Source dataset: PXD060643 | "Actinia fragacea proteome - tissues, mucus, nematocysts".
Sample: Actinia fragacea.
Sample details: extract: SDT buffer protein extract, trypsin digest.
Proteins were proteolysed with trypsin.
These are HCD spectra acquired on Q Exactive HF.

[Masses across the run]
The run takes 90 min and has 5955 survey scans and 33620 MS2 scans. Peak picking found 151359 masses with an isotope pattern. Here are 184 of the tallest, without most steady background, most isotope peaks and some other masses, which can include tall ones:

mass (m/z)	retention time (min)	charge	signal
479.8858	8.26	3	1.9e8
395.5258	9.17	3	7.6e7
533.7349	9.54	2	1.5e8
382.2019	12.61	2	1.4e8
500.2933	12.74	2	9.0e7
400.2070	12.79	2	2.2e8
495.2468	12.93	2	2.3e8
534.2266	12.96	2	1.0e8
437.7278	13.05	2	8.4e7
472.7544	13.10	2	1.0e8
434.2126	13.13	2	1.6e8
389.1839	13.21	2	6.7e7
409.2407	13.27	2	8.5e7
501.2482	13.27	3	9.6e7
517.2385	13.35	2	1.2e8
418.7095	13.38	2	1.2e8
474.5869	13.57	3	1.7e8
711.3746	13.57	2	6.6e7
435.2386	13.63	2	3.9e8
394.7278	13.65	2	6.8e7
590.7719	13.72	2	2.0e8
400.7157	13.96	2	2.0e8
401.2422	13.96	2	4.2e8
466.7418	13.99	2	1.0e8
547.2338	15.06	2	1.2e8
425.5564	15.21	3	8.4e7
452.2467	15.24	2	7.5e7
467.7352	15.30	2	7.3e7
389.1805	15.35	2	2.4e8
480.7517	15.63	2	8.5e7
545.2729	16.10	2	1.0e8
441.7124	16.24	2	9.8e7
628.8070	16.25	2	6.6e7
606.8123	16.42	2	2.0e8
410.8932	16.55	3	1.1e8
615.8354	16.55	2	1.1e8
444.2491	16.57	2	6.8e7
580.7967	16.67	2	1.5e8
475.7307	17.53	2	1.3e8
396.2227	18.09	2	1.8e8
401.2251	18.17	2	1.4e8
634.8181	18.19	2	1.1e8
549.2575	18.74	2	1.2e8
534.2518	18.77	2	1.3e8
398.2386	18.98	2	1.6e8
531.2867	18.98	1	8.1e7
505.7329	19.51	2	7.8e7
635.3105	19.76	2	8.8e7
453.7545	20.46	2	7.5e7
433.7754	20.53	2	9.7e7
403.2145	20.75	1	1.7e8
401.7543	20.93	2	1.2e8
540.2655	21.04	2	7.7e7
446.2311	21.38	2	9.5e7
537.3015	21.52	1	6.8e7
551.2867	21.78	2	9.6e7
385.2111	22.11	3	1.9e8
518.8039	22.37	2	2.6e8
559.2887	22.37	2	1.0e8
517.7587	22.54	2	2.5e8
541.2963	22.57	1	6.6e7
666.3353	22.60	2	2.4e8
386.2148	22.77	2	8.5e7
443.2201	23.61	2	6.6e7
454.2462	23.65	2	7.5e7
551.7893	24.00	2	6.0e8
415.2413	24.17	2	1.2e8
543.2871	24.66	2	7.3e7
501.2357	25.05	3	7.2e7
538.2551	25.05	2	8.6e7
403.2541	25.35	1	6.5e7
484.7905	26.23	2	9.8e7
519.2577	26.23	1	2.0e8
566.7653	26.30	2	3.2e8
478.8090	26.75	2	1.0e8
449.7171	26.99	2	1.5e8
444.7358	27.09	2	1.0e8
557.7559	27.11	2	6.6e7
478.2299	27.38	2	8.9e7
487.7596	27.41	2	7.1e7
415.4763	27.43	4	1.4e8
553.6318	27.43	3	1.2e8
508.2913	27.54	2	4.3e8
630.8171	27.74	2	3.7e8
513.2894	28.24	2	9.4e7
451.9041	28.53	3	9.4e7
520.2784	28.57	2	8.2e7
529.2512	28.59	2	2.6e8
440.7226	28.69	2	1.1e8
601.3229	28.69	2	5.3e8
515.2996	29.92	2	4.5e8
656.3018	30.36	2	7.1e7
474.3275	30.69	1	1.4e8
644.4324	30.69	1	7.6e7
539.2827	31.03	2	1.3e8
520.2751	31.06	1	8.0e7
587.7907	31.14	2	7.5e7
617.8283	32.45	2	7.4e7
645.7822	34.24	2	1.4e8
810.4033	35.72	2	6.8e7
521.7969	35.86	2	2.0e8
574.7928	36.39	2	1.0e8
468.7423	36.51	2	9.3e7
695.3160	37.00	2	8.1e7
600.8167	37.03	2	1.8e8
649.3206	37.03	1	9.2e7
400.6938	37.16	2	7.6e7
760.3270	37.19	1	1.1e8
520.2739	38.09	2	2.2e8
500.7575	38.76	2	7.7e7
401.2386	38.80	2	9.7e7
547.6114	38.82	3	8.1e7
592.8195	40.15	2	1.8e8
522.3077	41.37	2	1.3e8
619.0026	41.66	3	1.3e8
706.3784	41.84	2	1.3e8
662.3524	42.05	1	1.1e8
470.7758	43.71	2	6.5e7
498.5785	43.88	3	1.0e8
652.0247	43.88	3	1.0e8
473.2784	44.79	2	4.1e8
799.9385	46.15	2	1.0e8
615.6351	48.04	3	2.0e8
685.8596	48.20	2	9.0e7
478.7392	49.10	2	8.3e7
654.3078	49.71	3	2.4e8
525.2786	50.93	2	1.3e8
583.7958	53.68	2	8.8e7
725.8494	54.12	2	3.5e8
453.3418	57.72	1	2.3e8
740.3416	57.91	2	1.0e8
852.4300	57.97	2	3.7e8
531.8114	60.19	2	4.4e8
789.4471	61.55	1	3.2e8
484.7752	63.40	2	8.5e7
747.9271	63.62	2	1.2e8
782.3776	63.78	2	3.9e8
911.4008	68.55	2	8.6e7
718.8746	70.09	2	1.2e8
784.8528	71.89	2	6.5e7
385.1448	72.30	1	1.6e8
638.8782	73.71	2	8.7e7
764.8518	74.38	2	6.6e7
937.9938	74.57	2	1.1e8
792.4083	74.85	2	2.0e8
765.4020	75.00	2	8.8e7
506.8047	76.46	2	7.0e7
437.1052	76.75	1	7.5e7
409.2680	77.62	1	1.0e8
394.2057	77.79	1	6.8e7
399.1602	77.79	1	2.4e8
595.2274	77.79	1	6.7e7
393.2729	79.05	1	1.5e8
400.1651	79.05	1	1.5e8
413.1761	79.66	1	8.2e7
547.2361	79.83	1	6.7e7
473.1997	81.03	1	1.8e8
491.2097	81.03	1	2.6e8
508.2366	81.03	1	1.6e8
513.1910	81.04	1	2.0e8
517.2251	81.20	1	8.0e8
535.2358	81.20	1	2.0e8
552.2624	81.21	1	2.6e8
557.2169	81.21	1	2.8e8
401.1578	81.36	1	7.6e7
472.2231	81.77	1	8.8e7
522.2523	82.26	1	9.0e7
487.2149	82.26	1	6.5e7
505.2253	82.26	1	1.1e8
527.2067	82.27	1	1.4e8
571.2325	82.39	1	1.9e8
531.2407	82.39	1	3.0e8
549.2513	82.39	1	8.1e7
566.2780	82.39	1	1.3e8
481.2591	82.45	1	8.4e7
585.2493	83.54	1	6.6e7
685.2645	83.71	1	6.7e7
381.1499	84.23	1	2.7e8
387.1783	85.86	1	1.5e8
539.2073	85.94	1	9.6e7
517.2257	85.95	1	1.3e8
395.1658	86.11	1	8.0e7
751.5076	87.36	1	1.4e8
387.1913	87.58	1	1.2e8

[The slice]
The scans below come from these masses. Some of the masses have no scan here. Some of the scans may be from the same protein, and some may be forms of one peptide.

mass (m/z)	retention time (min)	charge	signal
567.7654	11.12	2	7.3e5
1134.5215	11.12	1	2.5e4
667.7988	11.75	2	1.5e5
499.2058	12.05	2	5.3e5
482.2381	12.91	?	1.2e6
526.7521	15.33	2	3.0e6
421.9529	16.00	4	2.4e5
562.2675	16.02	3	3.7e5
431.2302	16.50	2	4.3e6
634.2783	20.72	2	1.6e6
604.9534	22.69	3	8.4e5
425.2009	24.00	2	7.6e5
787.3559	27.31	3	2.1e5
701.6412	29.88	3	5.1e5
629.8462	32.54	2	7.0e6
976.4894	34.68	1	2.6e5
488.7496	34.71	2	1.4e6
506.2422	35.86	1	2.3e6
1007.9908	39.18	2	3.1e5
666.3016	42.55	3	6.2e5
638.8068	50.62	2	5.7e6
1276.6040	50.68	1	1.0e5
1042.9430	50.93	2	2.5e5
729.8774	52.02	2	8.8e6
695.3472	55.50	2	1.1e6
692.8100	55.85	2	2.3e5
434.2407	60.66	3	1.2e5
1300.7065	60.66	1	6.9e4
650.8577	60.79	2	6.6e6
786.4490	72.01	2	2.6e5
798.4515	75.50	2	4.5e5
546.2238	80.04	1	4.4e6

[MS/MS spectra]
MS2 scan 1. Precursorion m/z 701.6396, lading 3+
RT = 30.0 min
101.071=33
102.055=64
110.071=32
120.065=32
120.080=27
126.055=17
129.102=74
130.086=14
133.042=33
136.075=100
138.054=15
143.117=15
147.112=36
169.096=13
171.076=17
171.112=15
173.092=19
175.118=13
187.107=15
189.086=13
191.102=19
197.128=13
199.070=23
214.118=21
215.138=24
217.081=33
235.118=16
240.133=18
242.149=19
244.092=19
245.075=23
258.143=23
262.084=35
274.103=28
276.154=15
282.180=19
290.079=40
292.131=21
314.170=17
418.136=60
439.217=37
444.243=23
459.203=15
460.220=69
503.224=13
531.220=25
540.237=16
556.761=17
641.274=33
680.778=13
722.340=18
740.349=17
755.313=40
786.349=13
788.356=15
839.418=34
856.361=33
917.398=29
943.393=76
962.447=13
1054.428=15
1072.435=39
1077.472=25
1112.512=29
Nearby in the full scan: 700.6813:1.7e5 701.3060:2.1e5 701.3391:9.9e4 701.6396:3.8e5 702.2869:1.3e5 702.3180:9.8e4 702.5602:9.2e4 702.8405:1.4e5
Candidate peptides: {"C(+57.02)EQIKEELESTNSDYEK as its M+1 isotope": "90%"}
Source protein: 60 kDa heat shock protein, mitochondrial-like (LOC116296731, A0A6P8HZE9, Actinia tenebrosa)
Matched peaks:
147.112	y1
276.154	y2
439.217	y3
641.274	y5
755.313	y6
856.361	y7
943.393	y8
1072.435	y9
786.349	y13^2
290.079	b2
418.136	b3
531.220	b4
788.356	b6
917.398	b7
459.203	b7^2
129.102	y1-18
130.086	y1-17
258.143	y2-18
1054.428	y9-18
962.447	y16-18^2
133.042	a1
262.084	a2
503.224	a4
171.076	ST-18 internal
189.086	ST internal
199.070	ES-18 internal
217.081	ES internal
242.149	QI internal
101.071	Imm-Q
102.055	Imm-E
136.075	Imm-Y

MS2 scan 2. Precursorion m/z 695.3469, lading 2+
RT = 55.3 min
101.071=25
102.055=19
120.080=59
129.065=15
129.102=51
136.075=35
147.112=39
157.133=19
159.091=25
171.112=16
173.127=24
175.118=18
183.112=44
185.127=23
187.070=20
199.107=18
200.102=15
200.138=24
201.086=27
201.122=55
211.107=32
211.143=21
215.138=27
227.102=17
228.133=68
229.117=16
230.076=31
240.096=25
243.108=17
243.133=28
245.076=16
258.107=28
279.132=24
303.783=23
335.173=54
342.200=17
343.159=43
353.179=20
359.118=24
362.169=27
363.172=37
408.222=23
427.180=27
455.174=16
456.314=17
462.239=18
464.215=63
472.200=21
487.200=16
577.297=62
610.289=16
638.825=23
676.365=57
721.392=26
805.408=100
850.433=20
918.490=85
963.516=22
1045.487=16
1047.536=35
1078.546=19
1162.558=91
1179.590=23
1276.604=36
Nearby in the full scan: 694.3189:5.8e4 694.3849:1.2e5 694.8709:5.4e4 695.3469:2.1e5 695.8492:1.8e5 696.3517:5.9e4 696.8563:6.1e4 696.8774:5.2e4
Candidate peptides: {"LNDELEVIEGMK": "99%"}
Source protein: 60 kDa heat shock protein, mitochondrial-like (LOC116296731, A0A6P8HZE9, Actinia tenebrosa)
Matched peaks:
147.112	y1
335.173	y3
464.215	y4
577.297	y5
676.365	y6
805.408	y7
918.490	y8
1047.536	y9
1162.558	y10
1276.604	y11
228.133	b2
343.159	b3
472.200	b4
129.102	y1-18
211.107	b2-17
455.174	b4-17
200.138	a2
187.070	EG internal
201.122	EV-28 internal
215.138	EL-28 internal
229.117	EV internal
230.076	ND internal
243.133	EL internal
245.076	DE internal
342.200	LEV internal
359.118	NDE internal
487.200	DELE internal
102.055	Imm-E

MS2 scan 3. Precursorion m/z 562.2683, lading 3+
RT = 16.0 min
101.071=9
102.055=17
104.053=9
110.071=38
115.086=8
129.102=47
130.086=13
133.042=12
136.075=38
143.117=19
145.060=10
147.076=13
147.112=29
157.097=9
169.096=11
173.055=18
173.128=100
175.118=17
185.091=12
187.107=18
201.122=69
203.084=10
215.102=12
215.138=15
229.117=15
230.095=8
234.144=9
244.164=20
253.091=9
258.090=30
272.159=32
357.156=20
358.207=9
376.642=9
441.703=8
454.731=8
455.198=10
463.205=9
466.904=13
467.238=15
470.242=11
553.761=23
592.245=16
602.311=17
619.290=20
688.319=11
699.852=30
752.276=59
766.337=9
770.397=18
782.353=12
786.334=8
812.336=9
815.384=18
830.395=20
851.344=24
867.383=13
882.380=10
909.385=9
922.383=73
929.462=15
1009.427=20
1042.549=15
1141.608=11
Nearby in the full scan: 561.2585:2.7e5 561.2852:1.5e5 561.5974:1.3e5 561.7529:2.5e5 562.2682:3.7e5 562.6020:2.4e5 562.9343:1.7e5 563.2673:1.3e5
Candidate peptides: {"DGNPC(+57.02)VIVTDKDHSK": "99%"}
Source protein: mRNA m(6)A methyltransferase (LOC116297498, A0A6P8I229, Actinia tenebrosa)
Matched peaks:
147.112	y1
234.144	y2
830.395	y7
929.462	y8
1042.549	y9
1141.608	y10
699.852	y12^2
466.904	y12^3
173.055	b2
129.102	y1-18
130.086	y1-17
145.060	a2
110.071	Imm-H
133.042	Imm-C(cam)
467.238	y12^3+i

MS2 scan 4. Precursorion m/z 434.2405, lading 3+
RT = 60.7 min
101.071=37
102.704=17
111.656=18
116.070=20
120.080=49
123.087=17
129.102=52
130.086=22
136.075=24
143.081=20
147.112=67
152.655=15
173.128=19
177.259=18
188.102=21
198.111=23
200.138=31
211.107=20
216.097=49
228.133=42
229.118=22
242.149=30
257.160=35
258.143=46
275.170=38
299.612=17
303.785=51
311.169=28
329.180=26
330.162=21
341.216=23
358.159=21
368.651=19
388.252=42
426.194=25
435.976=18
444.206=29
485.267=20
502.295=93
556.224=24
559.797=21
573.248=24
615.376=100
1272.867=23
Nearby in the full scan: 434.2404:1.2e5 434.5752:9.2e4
Candidate peptides: {"NTLDEILNLQK": "99%"}
Source protein: Centrosomal protein of 164 kDa-like (LOC116293618, A0A6P8HMI9, Actinia tenebrosa)
Matched peaks:
147.112	y1
275.170	y2
388.252	y3
502.295	y4
615.376	y5
216.097	b2
329.180	b3
444.206	b4
573.248	b5
129.102	y1-18
130.086	y1-17
257.160	y2-18
258.143	y2-17
485.267	y4-17
311.169	b3-18
426.194	b4-18
556.224	b5-17
188.102	a2
200.138	LN-28 internal
228.133	LN internal
229.118	LD internal
242.149	LQ internal
330.162	TLD internal
341.216	ILN internal
358.159	LDE internal
101.071	Imm-Q

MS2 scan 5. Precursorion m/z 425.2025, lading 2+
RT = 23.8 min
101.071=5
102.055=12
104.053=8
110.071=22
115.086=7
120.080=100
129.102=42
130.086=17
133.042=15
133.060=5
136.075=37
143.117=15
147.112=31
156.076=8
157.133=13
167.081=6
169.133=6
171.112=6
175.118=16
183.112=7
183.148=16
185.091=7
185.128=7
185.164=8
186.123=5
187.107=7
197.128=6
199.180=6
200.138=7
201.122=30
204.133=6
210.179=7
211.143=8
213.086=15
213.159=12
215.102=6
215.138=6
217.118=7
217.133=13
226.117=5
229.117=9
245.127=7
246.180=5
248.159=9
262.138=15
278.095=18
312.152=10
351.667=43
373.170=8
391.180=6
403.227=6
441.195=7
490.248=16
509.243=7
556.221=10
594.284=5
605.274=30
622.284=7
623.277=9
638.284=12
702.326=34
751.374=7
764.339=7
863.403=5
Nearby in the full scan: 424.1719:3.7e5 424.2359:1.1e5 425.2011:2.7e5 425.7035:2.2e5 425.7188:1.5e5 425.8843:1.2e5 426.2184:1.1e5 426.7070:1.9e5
Candidate peptides: {"FPDVEDK": "99%"}
Source protein: transketolase (LOC116305455, A0A6P8IW28, Actinia tenebrosa)
Matched peaks:
147.112	y1
262.138	y2
391.180	y3
490.248	y4
605.274	y5
702.326	y6
351.667	y6^2
245.127	b2
129.102	y1-18
130.086	y1-17
373.170	y3-18
217.133	a2
312.152	PDV internal
441.195	PDVE internal
556.221	PDVED internal
102.055	Imm-E
120.080	Imm-F

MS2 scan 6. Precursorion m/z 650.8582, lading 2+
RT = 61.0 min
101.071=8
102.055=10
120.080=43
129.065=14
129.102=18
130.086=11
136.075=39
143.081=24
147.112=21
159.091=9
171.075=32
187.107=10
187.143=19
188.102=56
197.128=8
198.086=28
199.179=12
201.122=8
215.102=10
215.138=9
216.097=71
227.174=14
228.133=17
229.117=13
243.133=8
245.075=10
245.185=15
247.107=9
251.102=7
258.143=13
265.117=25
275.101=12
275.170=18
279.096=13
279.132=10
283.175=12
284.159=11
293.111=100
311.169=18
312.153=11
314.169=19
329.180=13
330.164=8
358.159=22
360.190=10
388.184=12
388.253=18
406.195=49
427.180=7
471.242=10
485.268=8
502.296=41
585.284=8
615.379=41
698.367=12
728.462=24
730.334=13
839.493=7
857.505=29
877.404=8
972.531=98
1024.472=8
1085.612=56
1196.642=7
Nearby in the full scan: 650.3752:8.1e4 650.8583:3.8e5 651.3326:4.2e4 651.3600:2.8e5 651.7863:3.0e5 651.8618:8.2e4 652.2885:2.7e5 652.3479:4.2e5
Same neutral mass as scan 4, at another charge and at about the same time. The peaks in common include scan 4's b2, b3, y1, y2, y3, y4 and y5.
Candidate peptides: {"NTLDEILNLQK": "99%"}
Source protein: Centrosomal protein of 164 kDa-like (LOC116293618, A0A6P8HMI9, Actinia tenebrosa)
Matched peaks:
147.112	y1
275.170	y2
388.253	y3
502.296	y4
615.379	y5
728.462	y6
857.505	y7
972.531	y8
1085.612	y9
216.097	b2
329.180	b3
129.102	y1-18
130.086	y1-17
258.143	y2-17
485.268	y4-17
839.493	y7-18
198.086	b2-18
311.169	b3-18
312.153	b3-17
427.180	b4-17
188.102	a2
187.143	TL-28 internal
197.128	TL-18 internal
199.179	IL-28 internal
201.122	LD-28 internal
215.138	TL internal
227.174	IL internal
228.133	LN internal
229.117	LD internal
243.133	EI internal
245.075	DE internal
330.164	TLD internal
358.159	LDE internal
471.242	LDEI internal
101.071	Imm-Q
102.055	Imm-E

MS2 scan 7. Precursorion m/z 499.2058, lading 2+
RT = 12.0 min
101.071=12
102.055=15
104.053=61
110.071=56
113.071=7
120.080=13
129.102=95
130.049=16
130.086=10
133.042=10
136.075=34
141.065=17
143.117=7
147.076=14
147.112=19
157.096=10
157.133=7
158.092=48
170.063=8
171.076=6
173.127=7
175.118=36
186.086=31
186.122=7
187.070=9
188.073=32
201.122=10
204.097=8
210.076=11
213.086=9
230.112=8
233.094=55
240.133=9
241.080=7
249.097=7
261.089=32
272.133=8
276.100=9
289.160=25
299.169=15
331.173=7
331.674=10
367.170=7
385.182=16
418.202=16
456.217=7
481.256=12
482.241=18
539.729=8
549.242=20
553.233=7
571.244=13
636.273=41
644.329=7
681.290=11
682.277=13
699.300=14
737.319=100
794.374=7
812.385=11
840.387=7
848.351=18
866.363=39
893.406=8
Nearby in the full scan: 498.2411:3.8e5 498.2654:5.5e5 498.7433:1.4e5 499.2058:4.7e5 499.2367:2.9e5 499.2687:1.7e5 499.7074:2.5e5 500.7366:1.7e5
Candidate peptides: {"METSMENR": "99%"}
Source protein: Centrosomal protein of 164 kDa-like (LOC116293618, A0A6P8HMI9, Actinia tenebrosa)
Matched peaks:
175.118	y1
289.160	y2
418.202	y3
549.242	y4
636.273	y5
737.319	y6
866.363	y7
261.089	b2
158.092	y1-17
272.133	y2-17
848.351	y7-18
233.094	a2
102.055	Imm-E
104.053	Imm-M

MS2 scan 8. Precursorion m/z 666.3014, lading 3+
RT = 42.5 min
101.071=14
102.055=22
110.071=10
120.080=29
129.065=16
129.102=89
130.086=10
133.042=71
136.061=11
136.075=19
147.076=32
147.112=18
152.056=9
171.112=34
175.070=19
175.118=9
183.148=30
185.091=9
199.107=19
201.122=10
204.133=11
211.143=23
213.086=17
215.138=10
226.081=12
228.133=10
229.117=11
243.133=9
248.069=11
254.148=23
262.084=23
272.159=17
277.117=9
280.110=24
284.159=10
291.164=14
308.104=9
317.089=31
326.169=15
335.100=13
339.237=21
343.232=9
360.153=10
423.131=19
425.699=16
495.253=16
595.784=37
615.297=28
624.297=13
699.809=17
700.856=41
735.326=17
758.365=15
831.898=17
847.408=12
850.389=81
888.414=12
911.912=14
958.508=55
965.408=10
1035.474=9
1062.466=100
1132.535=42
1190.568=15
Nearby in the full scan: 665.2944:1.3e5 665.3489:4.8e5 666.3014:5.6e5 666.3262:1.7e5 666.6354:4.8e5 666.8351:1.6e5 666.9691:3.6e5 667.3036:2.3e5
Candidate peptides: {"SSC(+57.02)FDPIKPDPEEGFSGK": "99%"}
Source protein: Uncharacterized protein LOC116305772 (LOC116305772, A0A6P8J095, Actinia tenebrosa)
Matched peaks:
147.112	y1
204.133	y2
291.164	y3
495.253	y5
624.297	y6
850.389	y8
425.699	y8^2
965.408	y9
1062.466	y10
1190.568	y11
595.784	y11^2
700.856	y13^2
758.365	y14^2
831.898	y15^2
911.912	y16^2
175.070	b2
335.100	b3
129.102	y1-18
130.086	y1-17
735.326	y7-18
317.089	b3-18
147.076	a2
183.148	PI-28 internal
185.091	DP-28 internal
211.143	PI internal
213.086	DP internal
248.069	SC(+57.02) internal
280.110	C(+57.02)F-28 internal
308.104	C(+57.02)F internal
326.169	DPI internal
339.237	PIK internal
360.153	FDP internal
423.131	C(+57.02)FD internal
102.055	Imm-E
120.080	Imm-F
133.042	Imm-C(cam)

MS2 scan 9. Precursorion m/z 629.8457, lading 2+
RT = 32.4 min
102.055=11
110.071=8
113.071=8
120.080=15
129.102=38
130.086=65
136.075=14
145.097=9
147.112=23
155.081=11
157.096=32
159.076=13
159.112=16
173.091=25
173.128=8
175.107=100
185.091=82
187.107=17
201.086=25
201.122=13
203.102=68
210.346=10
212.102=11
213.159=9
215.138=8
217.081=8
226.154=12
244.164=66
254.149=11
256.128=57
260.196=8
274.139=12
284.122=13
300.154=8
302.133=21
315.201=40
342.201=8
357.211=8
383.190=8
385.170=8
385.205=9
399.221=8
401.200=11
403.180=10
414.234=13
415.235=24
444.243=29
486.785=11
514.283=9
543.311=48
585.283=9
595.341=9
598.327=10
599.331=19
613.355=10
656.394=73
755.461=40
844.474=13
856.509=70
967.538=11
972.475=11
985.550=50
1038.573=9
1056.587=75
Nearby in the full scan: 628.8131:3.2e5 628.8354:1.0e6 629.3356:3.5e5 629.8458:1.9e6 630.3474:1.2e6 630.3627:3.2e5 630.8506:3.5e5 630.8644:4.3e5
Candidate peptides: {"TTAETVIVEAPK": "99%"}
Source protein: 60 kDa heat shock protein, mitochondrial-like (LOC116296731, A0A6P8HZE9, Actinia tenebrosa)
Matched peaks:
147.112	y1
244.164	y2
315.201	y3
444.243	y4
543.311	y5
656.394	y6
755.461	y7
856.509	y8
985.550	y9
1056.587	y10
203.102	b2
274.139	b3
403.180	b4
129.102	y1-18
130.086	y1-17
226.154	y2-18
967.538	y9-18
1038.573	y10-18
185.091	b2-18
256.128	b3-18
385.170	b4-18
585.283	b6-18
175.107	a2
145.097	TA-28 internal
155.081	TA-18 internal
173.091	TA internal
173.128	TV-28 internal
201.086	AE internal
201.122	TV internal
213.159	VI internal
284.122	TAE-18 internal
300.154	VEA internal
302.133	TAE internal
342.201	IVE internal
401.200	AETV internal
102.055	Imm-E

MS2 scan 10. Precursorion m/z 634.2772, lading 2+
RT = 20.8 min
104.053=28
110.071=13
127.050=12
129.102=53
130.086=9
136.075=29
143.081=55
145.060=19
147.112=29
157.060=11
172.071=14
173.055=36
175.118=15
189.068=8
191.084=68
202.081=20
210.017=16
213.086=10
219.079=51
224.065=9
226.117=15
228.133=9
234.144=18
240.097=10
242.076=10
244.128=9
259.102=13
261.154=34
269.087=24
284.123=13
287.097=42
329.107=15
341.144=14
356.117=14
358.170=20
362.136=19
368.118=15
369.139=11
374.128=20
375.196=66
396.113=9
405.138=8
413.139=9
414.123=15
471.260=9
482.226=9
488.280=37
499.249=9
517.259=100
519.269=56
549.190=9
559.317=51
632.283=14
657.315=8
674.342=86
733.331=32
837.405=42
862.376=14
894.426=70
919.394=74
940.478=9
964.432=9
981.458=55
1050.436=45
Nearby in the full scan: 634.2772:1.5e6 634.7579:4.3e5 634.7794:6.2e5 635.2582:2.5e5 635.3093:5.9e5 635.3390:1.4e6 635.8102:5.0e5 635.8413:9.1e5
Candidate peptides: {"DGNSGYDALNNK": "99%"}
Source protein: 60 kDa heat shock protein, mitochondrial-like (LOC116296731, A0A6P8HZE9, Actinia tenebrosa)
Matched peaks:
147.112	y1
261.154	y2
375.196	y3
488.280	y4
559.317	y5
674.342	y6
837.405	y7
894.426	y8
981.458	y9
173.055	b2
287.097	b3
374.128	b4
129.102	y1-18
130.086	y1-17
244.128	y2-17
358.170	y3-17
657.315	y6-17
964.432	y9-17
482.226	y9-18^2
269.087	b3-18
356.117	b4-18
413.139	b5-18
414.123	b5-17
145.060	a2
259.102	a3
172.071	GN internal
202.081	NS internal
228.133	LN internal
136.075	Imm-Y

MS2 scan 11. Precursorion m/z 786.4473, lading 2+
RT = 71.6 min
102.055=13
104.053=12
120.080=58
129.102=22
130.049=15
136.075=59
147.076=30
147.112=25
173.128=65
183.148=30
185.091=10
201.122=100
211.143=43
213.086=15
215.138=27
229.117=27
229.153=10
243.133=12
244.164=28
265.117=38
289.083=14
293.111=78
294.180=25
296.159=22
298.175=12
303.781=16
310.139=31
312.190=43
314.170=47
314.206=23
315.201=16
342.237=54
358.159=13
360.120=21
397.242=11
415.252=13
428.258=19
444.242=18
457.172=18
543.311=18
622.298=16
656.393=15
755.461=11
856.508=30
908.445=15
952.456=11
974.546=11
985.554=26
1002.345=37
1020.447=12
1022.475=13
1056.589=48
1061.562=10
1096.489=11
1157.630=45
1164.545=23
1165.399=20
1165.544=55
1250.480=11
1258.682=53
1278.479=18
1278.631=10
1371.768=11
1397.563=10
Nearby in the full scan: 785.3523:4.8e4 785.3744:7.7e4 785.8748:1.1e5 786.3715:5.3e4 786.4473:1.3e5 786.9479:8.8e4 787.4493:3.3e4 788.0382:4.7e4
Relative to scan 9, the neutral mass is about 313.20 Da heavier. Recurring here: scan 9's y3, y4, y5, y6, y7, y8, y9 and y10.
Candidate peptides: {"SLLTTAETVIVEAPK": "99%"}
Source protein: 60 kDa heat shock protein, mitochondrial-like (LOC116296731, A0A6P8HZE9, Actinia tenebrosa)
Matched peaks:
147.112	y1
244.164	y2
315.201	y3
444.242	y4
543.311	y5
656.393	y6
755.461	y7
856.508	y8
985.554	y9
1056.589	y10
1157.630	y11
1258.682	y12
1371.768	y13
201.122	b2
314.206	b3
415.252	b4
129.102	y1-18
298.175	y3-17
397.242	b4-18
173.128	a2
102.055	Imm-E

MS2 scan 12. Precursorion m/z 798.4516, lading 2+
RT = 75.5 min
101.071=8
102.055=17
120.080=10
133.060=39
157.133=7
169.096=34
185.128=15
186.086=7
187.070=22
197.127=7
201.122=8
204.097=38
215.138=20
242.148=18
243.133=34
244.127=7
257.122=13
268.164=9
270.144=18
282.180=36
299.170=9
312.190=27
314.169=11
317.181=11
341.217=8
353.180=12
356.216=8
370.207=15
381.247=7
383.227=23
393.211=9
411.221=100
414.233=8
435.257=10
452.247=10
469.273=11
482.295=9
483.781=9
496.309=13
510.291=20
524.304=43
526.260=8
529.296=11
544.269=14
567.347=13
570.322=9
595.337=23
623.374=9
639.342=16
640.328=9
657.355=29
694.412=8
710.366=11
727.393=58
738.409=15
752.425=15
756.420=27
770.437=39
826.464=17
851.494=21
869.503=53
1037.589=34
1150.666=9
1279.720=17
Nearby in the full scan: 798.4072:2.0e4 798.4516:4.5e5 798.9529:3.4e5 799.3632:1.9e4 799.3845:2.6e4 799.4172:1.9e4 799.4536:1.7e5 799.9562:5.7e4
Candidate peptides: {"ISSIQQIVPALELAN": "99%"}
Source protein: 60 kDa heat shock protein, mitochondrial-like (LOC116296731, A0A6P8HZE9, Actinia tenebrosa)
Matched peaks:
133.060	y1
204.097	y2
317.181	y3
727.393	y7
826.464	y8
201.122	b2
529.296	b5
657.355	b6
770.437	b7
869.503	b8
1037.589	b10
1279.720	b12
186.086	y2-18
187.070	y2-17
299.170	y3-18
710.366	y7-17
270.144	b3-18
383.227	b4-18
639.342	b6-18
640.328	b6-17
752.425	b7-18
851.494	b8-18
157.133	AL-28 internal
169.096	PA internal
185.128	AL internal
197.127	VP internal
215.138	LE-28 internal
242.148	IQ internal
243.133	LE internal
257.122	QQ internal
268.164	VPA internal
282.180	PAL internal
314.169	ALE internal
341.217	QIV internal
356.216	LEL internal
370.207	IQQ internal
381.247	IVPA internal
411.221	PALE internal
469.273	QQIV internal
524.304	PALEL internal
101.071	Imm-Q
102.055	Imm-E

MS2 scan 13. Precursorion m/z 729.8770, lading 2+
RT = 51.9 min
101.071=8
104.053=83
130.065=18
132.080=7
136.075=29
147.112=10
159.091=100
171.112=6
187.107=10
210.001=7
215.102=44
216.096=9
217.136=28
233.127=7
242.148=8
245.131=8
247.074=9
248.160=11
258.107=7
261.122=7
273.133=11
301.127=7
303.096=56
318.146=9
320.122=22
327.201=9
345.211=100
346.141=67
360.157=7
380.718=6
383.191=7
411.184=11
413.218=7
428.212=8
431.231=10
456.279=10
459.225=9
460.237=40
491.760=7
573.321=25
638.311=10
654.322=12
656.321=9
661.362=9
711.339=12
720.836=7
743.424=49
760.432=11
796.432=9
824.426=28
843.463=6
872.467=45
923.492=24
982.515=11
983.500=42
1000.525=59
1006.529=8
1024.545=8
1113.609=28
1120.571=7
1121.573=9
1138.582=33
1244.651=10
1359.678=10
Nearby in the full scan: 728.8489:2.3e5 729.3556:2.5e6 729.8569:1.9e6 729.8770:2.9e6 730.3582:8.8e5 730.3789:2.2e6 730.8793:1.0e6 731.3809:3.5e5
Candidate peptides: {"VDMIQEGIIDPTK": "99%"}
Source protein: 60 kDa heat shock protein, mitochondrial-like (LOC116296731, A0A6P8HZE9, Actinia tenebrosa)
Matched peaks:
147.112	y1
248.160	y2
345.211	y3
460.237	y4
573.321	y5
743.424	y7
872.467	y8
1000.525	y9
1113.609	y10
1244.651	y11
1359.678	y12
215.102	b2
346.141	b3
459.225	b4
327.201	y3-18
982.515	y9-18
983.500	y9-17
491.760	y9-18^2
187.107	a2
318.146	a3
431.231	a4
171.112	GI internal
217.136	MI-28 internal
242.148	IQ internal
245.131	MI internal
247.074	DM internal
258.107	QE internal
360.157	DMI internal
428.212	IQEG internal
101.071	Imm-Q
104.053	Imm-M

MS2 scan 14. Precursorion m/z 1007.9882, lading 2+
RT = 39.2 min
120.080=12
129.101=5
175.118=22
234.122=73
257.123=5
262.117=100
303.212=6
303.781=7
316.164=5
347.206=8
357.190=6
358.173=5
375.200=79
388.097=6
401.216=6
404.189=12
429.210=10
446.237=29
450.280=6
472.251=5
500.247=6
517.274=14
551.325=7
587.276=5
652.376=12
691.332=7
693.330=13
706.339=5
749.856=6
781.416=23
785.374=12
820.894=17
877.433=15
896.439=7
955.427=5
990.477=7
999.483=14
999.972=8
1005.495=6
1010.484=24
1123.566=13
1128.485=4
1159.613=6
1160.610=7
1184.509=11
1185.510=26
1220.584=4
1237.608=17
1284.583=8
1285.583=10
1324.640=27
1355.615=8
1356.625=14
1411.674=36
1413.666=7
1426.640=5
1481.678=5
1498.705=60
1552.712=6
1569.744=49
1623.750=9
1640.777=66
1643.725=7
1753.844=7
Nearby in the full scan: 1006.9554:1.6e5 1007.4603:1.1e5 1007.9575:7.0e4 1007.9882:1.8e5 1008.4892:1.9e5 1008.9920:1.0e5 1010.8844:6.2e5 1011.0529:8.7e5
Candidate peptides: no reliable match

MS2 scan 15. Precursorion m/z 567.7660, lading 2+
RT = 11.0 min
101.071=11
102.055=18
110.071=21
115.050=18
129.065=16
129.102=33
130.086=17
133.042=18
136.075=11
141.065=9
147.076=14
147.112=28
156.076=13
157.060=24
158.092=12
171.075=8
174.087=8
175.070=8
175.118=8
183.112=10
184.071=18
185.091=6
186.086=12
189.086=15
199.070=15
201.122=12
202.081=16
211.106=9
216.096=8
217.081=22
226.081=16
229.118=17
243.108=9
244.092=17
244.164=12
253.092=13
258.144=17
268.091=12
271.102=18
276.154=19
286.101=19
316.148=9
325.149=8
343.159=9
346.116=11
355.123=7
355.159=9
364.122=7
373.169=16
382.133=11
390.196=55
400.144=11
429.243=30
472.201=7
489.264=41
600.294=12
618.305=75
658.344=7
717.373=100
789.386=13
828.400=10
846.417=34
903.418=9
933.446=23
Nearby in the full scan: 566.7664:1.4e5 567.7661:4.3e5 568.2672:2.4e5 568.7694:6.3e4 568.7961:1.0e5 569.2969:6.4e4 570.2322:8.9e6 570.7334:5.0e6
Candidate peptides: {"GGSSEVEVNEK": "99%"}
Source protein: 60 kDa heat shock protein, mitochondrial-like (LOC116296731, A0A6P8HZE9, Actinia tenebrosa)
Matched peaks:
147.112	y1
276.154	y2
390.196	y3
489.264	y4
618.305	y5
717.373	y6
846.417	y7
933.446	y8
115.050	b2
202.081	b3
129.102	y1-18
130.086	y1-17
258.144	y2-18
373.169	y3-17
600.294	y5-18
828.400	y7-18
184.071	b3-18
271.102	b4-18
400.144	b5-18
174.087	a3
147.076	SS-28 internal
157.060	SS-18 internal
175.070	SS internal
189.086	SE-28 internal
199.070	SE-18 internal
201.122	EV-28 internal
211.106	EV-18 internal
216.096	NE-28 internal
217.081	SE internal
226.081	NE-18 internal
229.118	EV internal
244.092	NE internal
316.148	SEV internal
325.149	EVN-18 internal
343.159	EVN internal
472.201	EVNE internal
102.055	Imm-E

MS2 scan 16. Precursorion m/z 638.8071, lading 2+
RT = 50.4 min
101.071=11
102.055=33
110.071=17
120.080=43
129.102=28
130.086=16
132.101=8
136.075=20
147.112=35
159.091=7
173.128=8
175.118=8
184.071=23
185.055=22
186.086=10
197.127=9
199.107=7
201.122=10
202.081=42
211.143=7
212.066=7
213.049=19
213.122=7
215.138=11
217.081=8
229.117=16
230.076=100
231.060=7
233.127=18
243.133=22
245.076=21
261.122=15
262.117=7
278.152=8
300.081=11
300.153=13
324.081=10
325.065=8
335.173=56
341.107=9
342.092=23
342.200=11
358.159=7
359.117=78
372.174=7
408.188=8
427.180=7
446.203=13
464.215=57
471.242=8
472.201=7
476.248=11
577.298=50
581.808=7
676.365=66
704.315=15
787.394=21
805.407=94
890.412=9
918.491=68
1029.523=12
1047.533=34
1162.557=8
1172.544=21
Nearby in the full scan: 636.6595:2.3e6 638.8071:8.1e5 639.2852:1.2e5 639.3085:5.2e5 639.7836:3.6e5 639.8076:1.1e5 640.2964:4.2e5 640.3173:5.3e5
Against scan 2, this peptide measures about 113.08 Da lighter. The peaks in common include that scan's y3, y4, y5, y6, y7, y8, y9 and y10. Shifted by that mass: that scan's b3 to 230.076 (b2 here), b4 to 359.117 (b3 here).
Candidate peptides: {"NDELEVIEGMK": "99%"}
Source protein: 60 kDa heat shock protein, mitochondrial-like (LOC116296731, A0A6P8HZE9, Actinia tenebrosa)
Matched peaks:
147.112	y1
278.152	y2
335.173	y3
464.215	y4
577.298	y5
676.365	y6
805.407	y7
918.491	y8
1047.533	y9
1162.557	y10
230.076	b2
359.117	b3
472.201	b4
129.102	y1-18
130.086	y1-17
261.122	y2-17
446.203	y4-18
787.394	y7-18
1029.523	y9-18
212.066	b2-18
213.049	b2-17
341.107	b3-18
342.092	b3-17
202.081	a2
201.122	EV-28 internal
215.138	EL-28 internal
217.081	DE-28 internal
229.117	EV internal
243.133	EL internal
245.076	DE internal
300.153	IEG internal
342.200	LEV internal
358.159	DEL internal
372.174	ELE internal
471.242	ELEV internal
102.055	Imm-E

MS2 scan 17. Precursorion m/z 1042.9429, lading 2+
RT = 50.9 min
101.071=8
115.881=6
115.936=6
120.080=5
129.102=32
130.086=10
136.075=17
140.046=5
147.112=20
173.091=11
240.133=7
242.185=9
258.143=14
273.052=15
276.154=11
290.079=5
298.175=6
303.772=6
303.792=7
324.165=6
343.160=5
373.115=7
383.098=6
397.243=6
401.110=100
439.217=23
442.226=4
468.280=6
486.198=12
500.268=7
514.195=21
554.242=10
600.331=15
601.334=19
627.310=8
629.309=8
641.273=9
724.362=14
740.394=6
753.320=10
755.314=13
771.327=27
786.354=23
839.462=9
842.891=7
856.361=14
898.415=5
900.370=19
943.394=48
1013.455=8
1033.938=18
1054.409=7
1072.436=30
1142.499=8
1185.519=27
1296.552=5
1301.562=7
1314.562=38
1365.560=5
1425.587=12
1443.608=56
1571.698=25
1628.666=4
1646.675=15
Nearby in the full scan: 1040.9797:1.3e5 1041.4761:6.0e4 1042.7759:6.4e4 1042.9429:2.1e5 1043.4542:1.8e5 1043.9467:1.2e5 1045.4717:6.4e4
Candidate peptides: {"C(+39.99)EQIKEELESTNSDYEK": "75%"}
Source protein: 60 kDa heat shock protein, mitochondrial-like (LOC116296731, A0A6P8HZE9, Actinia tenebrosa), if the peptide is right
Matched peaks:
147.112	y1
276.154	y2
439.217	y3
554.242	y4
641.273	y5
755.314	y6
856.361	y7
943.394	y8
1072.436	y9
1185.519	y10
1314.562	y11
1443.608	y12
1571.698	y13
786.354	y13^2
842.891	y14^2
273.052	b2
401.110	b3
514.195	b4
771.327	b6
900.370	b7
1013.455	b8
1142.499	b9
1646.675	b14
129.102	y1-18
130.086	y1-17
258.143	y2-18
1296.552	y11-18
1425.587	y12-18
898.415	y15-17^2
383.098	b3-18
753.320	b6-18
1628.666	b14-18
373.115	a3
486.198	a4
1033.938	precursor-18^2
242.185	IK internal
500.268	IKEE internal
101.071	Imm-Q
136.075	Imm-Y

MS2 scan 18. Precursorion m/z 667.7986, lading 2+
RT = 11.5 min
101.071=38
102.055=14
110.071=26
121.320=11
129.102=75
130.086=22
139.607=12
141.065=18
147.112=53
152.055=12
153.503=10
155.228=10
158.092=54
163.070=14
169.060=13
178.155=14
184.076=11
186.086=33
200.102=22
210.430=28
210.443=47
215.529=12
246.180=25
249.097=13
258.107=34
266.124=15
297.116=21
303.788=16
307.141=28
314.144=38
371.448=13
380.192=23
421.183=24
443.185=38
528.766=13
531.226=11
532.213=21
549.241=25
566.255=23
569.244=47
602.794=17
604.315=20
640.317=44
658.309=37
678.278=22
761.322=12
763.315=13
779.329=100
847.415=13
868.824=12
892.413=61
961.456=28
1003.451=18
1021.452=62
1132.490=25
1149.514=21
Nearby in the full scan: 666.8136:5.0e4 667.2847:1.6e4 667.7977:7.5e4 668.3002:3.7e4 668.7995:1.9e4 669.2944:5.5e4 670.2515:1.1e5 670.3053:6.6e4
Candidate peptides: {"NAQEITEQNC(+57.02)K": "99%"}
Source protein: Centrosomal protein of 164 kDa-like (LOC116293618, A0A6P8HMI9, Actinia tenebrosa)
Matched peaks:
147.112	y1
307.141	y2
421.183	y3
549.241	y4
678.278	y5
779.329	y6
892.413	y7
1021.452	y8
1149.514	y9
186.086	b2
314.144	b3
443.185	b4
129.102	y1-18
130.086	y1-17
531.226	y4-18
532.213	y4-17
761.322	y6-18
1003.451	y8-18
1132.490	y9-17
566.255	y9-18^2
169.060	b2-17
297.116	b3-17
158.092	a2
200.102	AQ internal
258.107	QE internal
101.071	Imm-Q
102.055	Imm-E

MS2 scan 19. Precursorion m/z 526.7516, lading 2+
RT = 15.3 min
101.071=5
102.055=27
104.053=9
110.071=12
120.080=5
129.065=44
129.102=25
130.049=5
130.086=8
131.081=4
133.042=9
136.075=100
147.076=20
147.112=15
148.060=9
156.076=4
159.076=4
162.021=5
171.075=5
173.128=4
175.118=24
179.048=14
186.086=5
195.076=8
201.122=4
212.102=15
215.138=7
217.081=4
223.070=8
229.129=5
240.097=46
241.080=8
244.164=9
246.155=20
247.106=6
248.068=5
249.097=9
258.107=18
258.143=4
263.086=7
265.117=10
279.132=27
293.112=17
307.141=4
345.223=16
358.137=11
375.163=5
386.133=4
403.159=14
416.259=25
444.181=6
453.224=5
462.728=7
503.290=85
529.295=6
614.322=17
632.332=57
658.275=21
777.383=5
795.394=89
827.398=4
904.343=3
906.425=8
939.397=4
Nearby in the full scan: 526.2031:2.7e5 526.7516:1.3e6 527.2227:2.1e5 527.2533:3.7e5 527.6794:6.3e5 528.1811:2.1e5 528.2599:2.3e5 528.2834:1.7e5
Candidate peptides: {"EQYESAVAR": "99%"}
Source protein: Blue chromoprotein 2 (A0A1D7XF02, Actinia tenebrosa)
Matched peaks:
175.118	y1
246.155	y2
345.223	y3
416.259	y4
503.290	y5
632.332	y6
795.394	y7
258.107	b2
229.129	y2-17
614.322	y6-18
777.383	y7-18
906.425	y8-17
453.224	y8-18^2
240.097	b2-18
241.080	b2-17
403.159	b3-18
102.055	a1
131.081	SA-28 internal
159.076	SA internal
217.081	ES internal
258.143	SAV internal
265.117	YE-28 internal
293.112	YE internal
101.071	Imm-Q
136.075	Imm-Y

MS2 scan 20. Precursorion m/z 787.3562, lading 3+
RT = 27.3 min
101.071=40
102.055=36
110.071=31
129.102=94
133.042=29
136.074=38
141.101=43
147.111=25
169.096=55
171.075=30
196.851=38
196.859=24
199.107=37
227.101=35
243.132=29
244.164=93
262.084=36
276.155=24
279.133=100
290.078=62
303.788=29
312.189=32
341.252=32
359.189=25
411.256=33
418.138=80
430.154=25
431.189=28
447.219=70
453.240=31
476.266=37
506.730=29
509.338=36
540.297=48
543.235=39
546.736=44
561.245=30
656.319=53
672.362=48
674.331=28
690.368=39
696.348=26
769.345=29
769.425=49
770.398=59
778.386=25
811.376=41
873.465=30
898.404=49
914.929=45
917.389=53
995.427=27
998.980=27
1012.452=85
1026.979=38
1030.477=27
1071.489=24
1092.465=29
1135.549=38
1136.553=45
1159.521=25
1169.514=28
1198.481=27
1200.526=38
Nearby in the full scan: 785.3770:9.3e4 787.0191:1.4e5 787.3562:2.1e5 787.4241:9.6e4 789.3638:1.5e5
Candidate peptides: {"C(+57.02)EQIKEELESTNSDYEKEK as its M+1 isotope": "99%"}
Source protein: 60 kDa heat shock protein, mitochondrial-like (LOC116296731, A0A6P8HZE9, Actinia tenebrosa)
Matched peaks:
147.111	y1
276.155	y2
696.348	y5
811.376	y6
898.404	y7
1012.452	y8
506.730	y8^2
1200.526	y10
914.929	y15^2
290.078	b2
418.138	b3
917.389	b7
1030.477	b8
1159.521	b9
129.102	y1-18
995.427	y8-17
1026.979	y17-17^2
133.042	a1
262.084	a2
101.071	Imm-Q
102.055	Imm-E
136.074	Imm-Y

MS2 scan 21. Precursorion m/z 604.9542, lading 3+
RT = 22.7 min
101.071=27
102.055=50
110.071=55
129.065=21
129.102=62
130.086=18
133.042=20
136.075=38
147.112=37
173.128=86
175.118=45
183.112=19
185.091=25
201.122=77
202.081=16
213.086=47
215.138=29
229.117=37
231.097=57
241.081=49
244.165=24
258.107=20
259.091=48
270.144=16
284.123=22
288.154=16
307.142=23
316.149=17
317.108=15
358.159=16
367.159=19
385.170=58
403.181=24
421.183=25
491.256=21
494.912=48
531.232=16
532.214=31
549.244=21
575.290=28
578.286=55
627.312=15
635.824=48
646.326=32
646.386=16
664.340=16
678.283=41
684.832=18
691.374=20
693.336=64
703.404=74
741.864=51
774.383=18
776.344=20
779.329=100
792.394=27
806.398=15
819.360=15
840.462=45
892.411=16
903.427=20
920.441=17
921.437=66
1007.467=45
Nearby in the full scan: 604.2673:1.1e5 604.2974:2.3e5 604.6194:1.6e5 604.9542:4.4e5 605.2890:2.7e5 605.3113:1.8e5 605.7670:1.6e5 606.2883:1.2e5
Compared with scan 18, the neutral mass is about 478.26 Da heavier. Recurring here: that scan's y1, y2, y3, y4, y5, y6 and y7. Moved by the same mass: that scan's b2 to 664.340 (b6 here), b3 to 792.394 (b7 here), b4 to 921.437 (b8 here).
Candidate peptides: {"EVLHNAQEITEQNC(+57.02)K": "99%"}
Source protein: Centrosomal protein of 164 kDa-like (LOC116293618, A0A6P8HMI9, Actinia tenebrosa)
Matched peaks:
147.112	y1
307.142	y2
421.183	y3
549.244	y4
678.283	y5
779.329	y6
892.411	y7
229.117	b2
664.340	b6
792.394	b7
921.437	b8
129.102	y1-18
130.086	y1-17
531.232	y4-18
532.214	y4-17
575.290	b5-18
646.326	b6-18
774.383	b7-18
903.427	b8-18
102.055	a1
201.122	a2
101.071	Imm-Q
110.071	Imm-H
133.042	Imm-C(cam)

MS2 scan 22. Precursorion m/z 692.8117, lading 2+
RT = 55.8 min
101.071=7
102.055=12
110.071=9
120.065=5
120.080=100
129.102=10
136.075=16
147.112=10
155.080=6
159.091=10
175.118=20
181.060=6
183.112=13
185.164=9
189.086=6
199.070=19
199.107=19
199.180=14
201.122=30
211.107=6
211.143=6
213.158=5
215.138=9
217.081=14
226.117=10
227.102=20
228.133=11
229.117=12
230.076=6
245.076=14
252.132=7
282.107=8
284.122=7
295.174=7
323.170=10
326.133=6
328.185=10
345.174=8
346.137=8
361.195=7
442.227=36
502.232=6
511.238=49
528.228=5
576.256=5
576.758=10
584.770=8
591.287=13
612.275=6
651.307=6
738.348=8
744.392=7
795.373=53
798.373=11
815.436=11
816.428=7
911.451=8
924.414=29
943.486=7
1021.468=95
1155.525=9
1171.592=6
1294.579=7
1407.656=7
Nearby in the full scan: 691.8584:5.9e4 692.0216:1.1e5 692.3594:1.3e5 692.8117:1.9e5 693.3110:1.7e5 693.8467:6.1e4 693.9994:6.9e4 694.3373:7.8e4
Candidate peptides: {"ESFPEGFTWER": "99%"}
Source protein: a variant or close relative of Blue chromoprotein 2 (A0A1D7XF02, Actinia tenebrosa)
Matched peaks:
175.118	y1
591.287	y4
738.348	y5
795.373	y6
924.414	y7
1021.468	y8
511.238	y8^2
584.770	y9^2
217.081	b2
502.232	y8-18^2
576.256	y9-17^2
199.070	b2-18
346.137	b3-18
102.055	a1
189.086	a2
199.107	PE-28 internal
227.102	PE internal
284.122	PEG internal
120.080	Imm-F
159.091	Imm-W

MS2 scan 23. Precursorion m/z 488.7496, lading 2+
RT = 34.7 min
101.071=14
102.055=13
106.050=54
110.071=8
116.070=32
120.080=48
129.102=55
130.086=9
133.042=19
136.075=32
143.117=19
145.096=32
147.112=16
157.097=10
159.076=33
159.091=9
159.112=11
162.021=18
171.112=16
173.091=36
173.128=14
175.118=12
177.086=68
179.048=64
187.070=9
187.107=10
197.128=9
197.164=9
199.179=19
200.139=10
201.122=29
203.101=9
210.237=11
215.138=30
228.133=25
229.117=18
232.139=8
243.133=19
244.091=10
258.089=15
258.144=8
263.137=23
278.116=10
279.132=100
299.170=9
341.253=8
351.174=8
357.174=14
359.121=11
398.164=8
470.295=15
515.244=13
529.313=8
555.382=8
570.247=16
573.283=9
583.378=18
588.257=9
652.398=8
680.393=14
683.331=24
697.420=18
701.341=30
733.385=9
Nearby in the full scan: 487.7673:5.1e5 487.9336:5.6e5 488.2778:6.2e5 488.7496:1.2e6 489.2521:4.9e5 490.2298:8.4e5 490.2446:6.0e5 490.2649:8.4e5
Candidate peptides: {"TAITDAAGVAS": "99%"}
Source protein: 60 kDa heat shock protein, mitochondrial-like (LOC116296731, A0A6P8HZE9, Actinia tenebrosa)
Matched peaks:
106.050	y1
177.086	y2
173.091	b2
573.283	b6
701.341	b8
159.076	y2-18
258.144	y3-18
683.331	b8-18
145.096	a2
228.133	AGV internal
299.170	AAGV internal

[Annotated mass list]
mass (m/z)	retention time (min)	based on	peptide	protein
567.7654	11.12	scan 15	GGSSEVEVNEK	60 kDa heat shock protein, mitochondrial-like (A0A6P8HZE9)
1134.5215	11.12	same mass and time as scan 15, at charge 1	GGSSEVEVNEK	60 kDa heat shock protein, mitochondrial-like (A0A6P8HZE9)
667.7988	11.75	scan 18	NAQEITEQNC(+57.02)K	Centrosomal protein of 164 kDa-like (A0A6P8HMI9)
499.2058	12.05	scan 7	METSMENR	Centrosomal protein of 164 kDa-like (A0A6P8HMI9)
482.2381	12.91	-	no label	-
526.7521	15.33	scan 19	EQYESAVAR	Blue chromoprotein 2 (A0A1D7XF02)
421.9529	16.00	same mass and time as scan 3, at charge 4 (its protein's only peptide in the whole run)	DGNPC(+57.02)VIVTDKDHSK	mRNA m(6)A methyltransferase (A0A6P8I229) (rests on one peptide)
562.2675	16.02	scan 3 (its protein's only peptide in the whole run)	DGNPC(+57.02)VIVTDKDHSK	mRNA m(6)A methyltransferase (A0A6P8I229) (rests on one peptide)
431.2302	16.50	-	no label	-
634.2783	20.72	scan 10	DGNSGYDALNNK	60 kDa heat shock protein, mitochondrial-like (A0A6P8HZE9)
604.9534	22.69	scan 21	EVLHNAQEITEQNC(+57.02)K	Centrosomal protein of 164 kDa-like (A0A6P8HMI9)
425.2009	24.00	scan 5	FPDVEDK	transketolase (A0A6P8IW28)
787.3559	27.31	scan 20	C(+57.02)EQIKEELESTNSDYEKEK as its M+1 isotope	60 kDa heat shock protein, mitochondrial-like (A0A6P8HZE9)
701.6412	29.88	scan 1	C(+57.02)EQIKEELESTNSDYEK as its M+1 isotope	60 kDa heat shock protein, mitochondrial-like (A0A6P8HZE9)
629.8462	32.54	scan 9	TTAETVIVEAPK	60 kDa heat shock protein, mitochondrial-like (A0A6P8HZE9)
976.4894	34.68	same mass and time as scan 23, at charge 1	TAITDAAGVAS	60 kDa heat shock protein, mitochondrial-like (A0A6P8HZE9)
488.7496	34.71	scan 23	TAITDAAGVAS	60 kDa heat shock protein, mitochondrial-like (A0A6P8HZE9)
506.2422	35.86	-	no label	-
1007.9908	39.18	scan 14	no label	-
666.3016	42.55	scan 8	SSC(+57.02)FDPIKPDPEEGFSGK	Uncharacterized protein LOC116305772 (A0A6P8J095)
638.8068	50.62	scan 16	NDELEVIEGMK	60 kDa heat shock protein, mitochondrial-like (A0A6P8HZE9)
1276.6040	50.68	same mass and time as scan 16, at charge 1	NDELEVIEGMK	60 kDa heat shock protein, mitochondrial-like (A0A6P8HZE9)
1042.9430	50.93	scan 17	C(+39.99)EQIKEELESTNSDYEK (uncertain)	60 kDa heat shock protein, mitochondrial-like (A0A6P8HZE9), if the peptide is right
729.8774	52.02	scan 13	VDMIQEGIIDPTK	60 kDa heat shock protein, mitochondrial-like (A0A6P8HZE9)
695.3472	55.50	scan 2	LNDELEVIEGMK	60 kDa heat shock protein, mitochondrial-like (A0A6P8HZE9)
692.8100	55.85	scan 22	ESFPEGFTWER	a variant or close relative of Blue chromoprotein 2 (A0A1D7XF02)
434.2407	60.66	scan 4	NTLDEILNLQK	Centrosomal protein of 164 kDa-like (A0A6P8HMI9)
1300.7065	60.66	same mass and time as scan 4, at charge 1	NTLDEILNLQK	Centrosomal protein of 164 kDa-like (A0A6P8HMI9)
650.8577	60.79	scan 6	NTLDEILNLQK	Centrosomal protein of 164 kDa-like (A0A6P8HMI9)
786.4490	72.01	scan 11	SLLTTAETVIVEAPK	60 kDa heat shock protein, mitochondrial-like (A0A6P8HZE9)
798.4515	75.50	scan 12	ISSIQQIVPALELAN	60 kDa heat shock protein, mitochondrial-like (A0A6P8HZE9)
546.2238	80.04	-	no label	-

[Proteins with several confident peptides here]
- Scans 1, 2, 9, 10, 11, 12, 13, 15, 16, 20 and 23: 11 peptides of 60 kDa heat shock protein, mitochondrial-like (LOC116296731, A0A6P8HZE9, Actinia tenebrosa). These scans cover residues 216-227, 260-274, 380-398, 416-426, 507-518, 520-532 and 536-560 of its 585 residues. Scan 17 may belong here too.
- Scans 4, 6, 7, 18 and 21: 4 peptides of Centrosomal protein of 164 kDa-like (LOC116293618, A0A6P8HMI9, Actinia tenebrosa). These scans cover residues 177-191, 201-208 and 231-241 of its 294 residues.
- Scans 19 and 22: 2 peptides of Blue chromoprotein 2 (A0A1D7XF02, Actinia tenebrosa) or of its close relatives.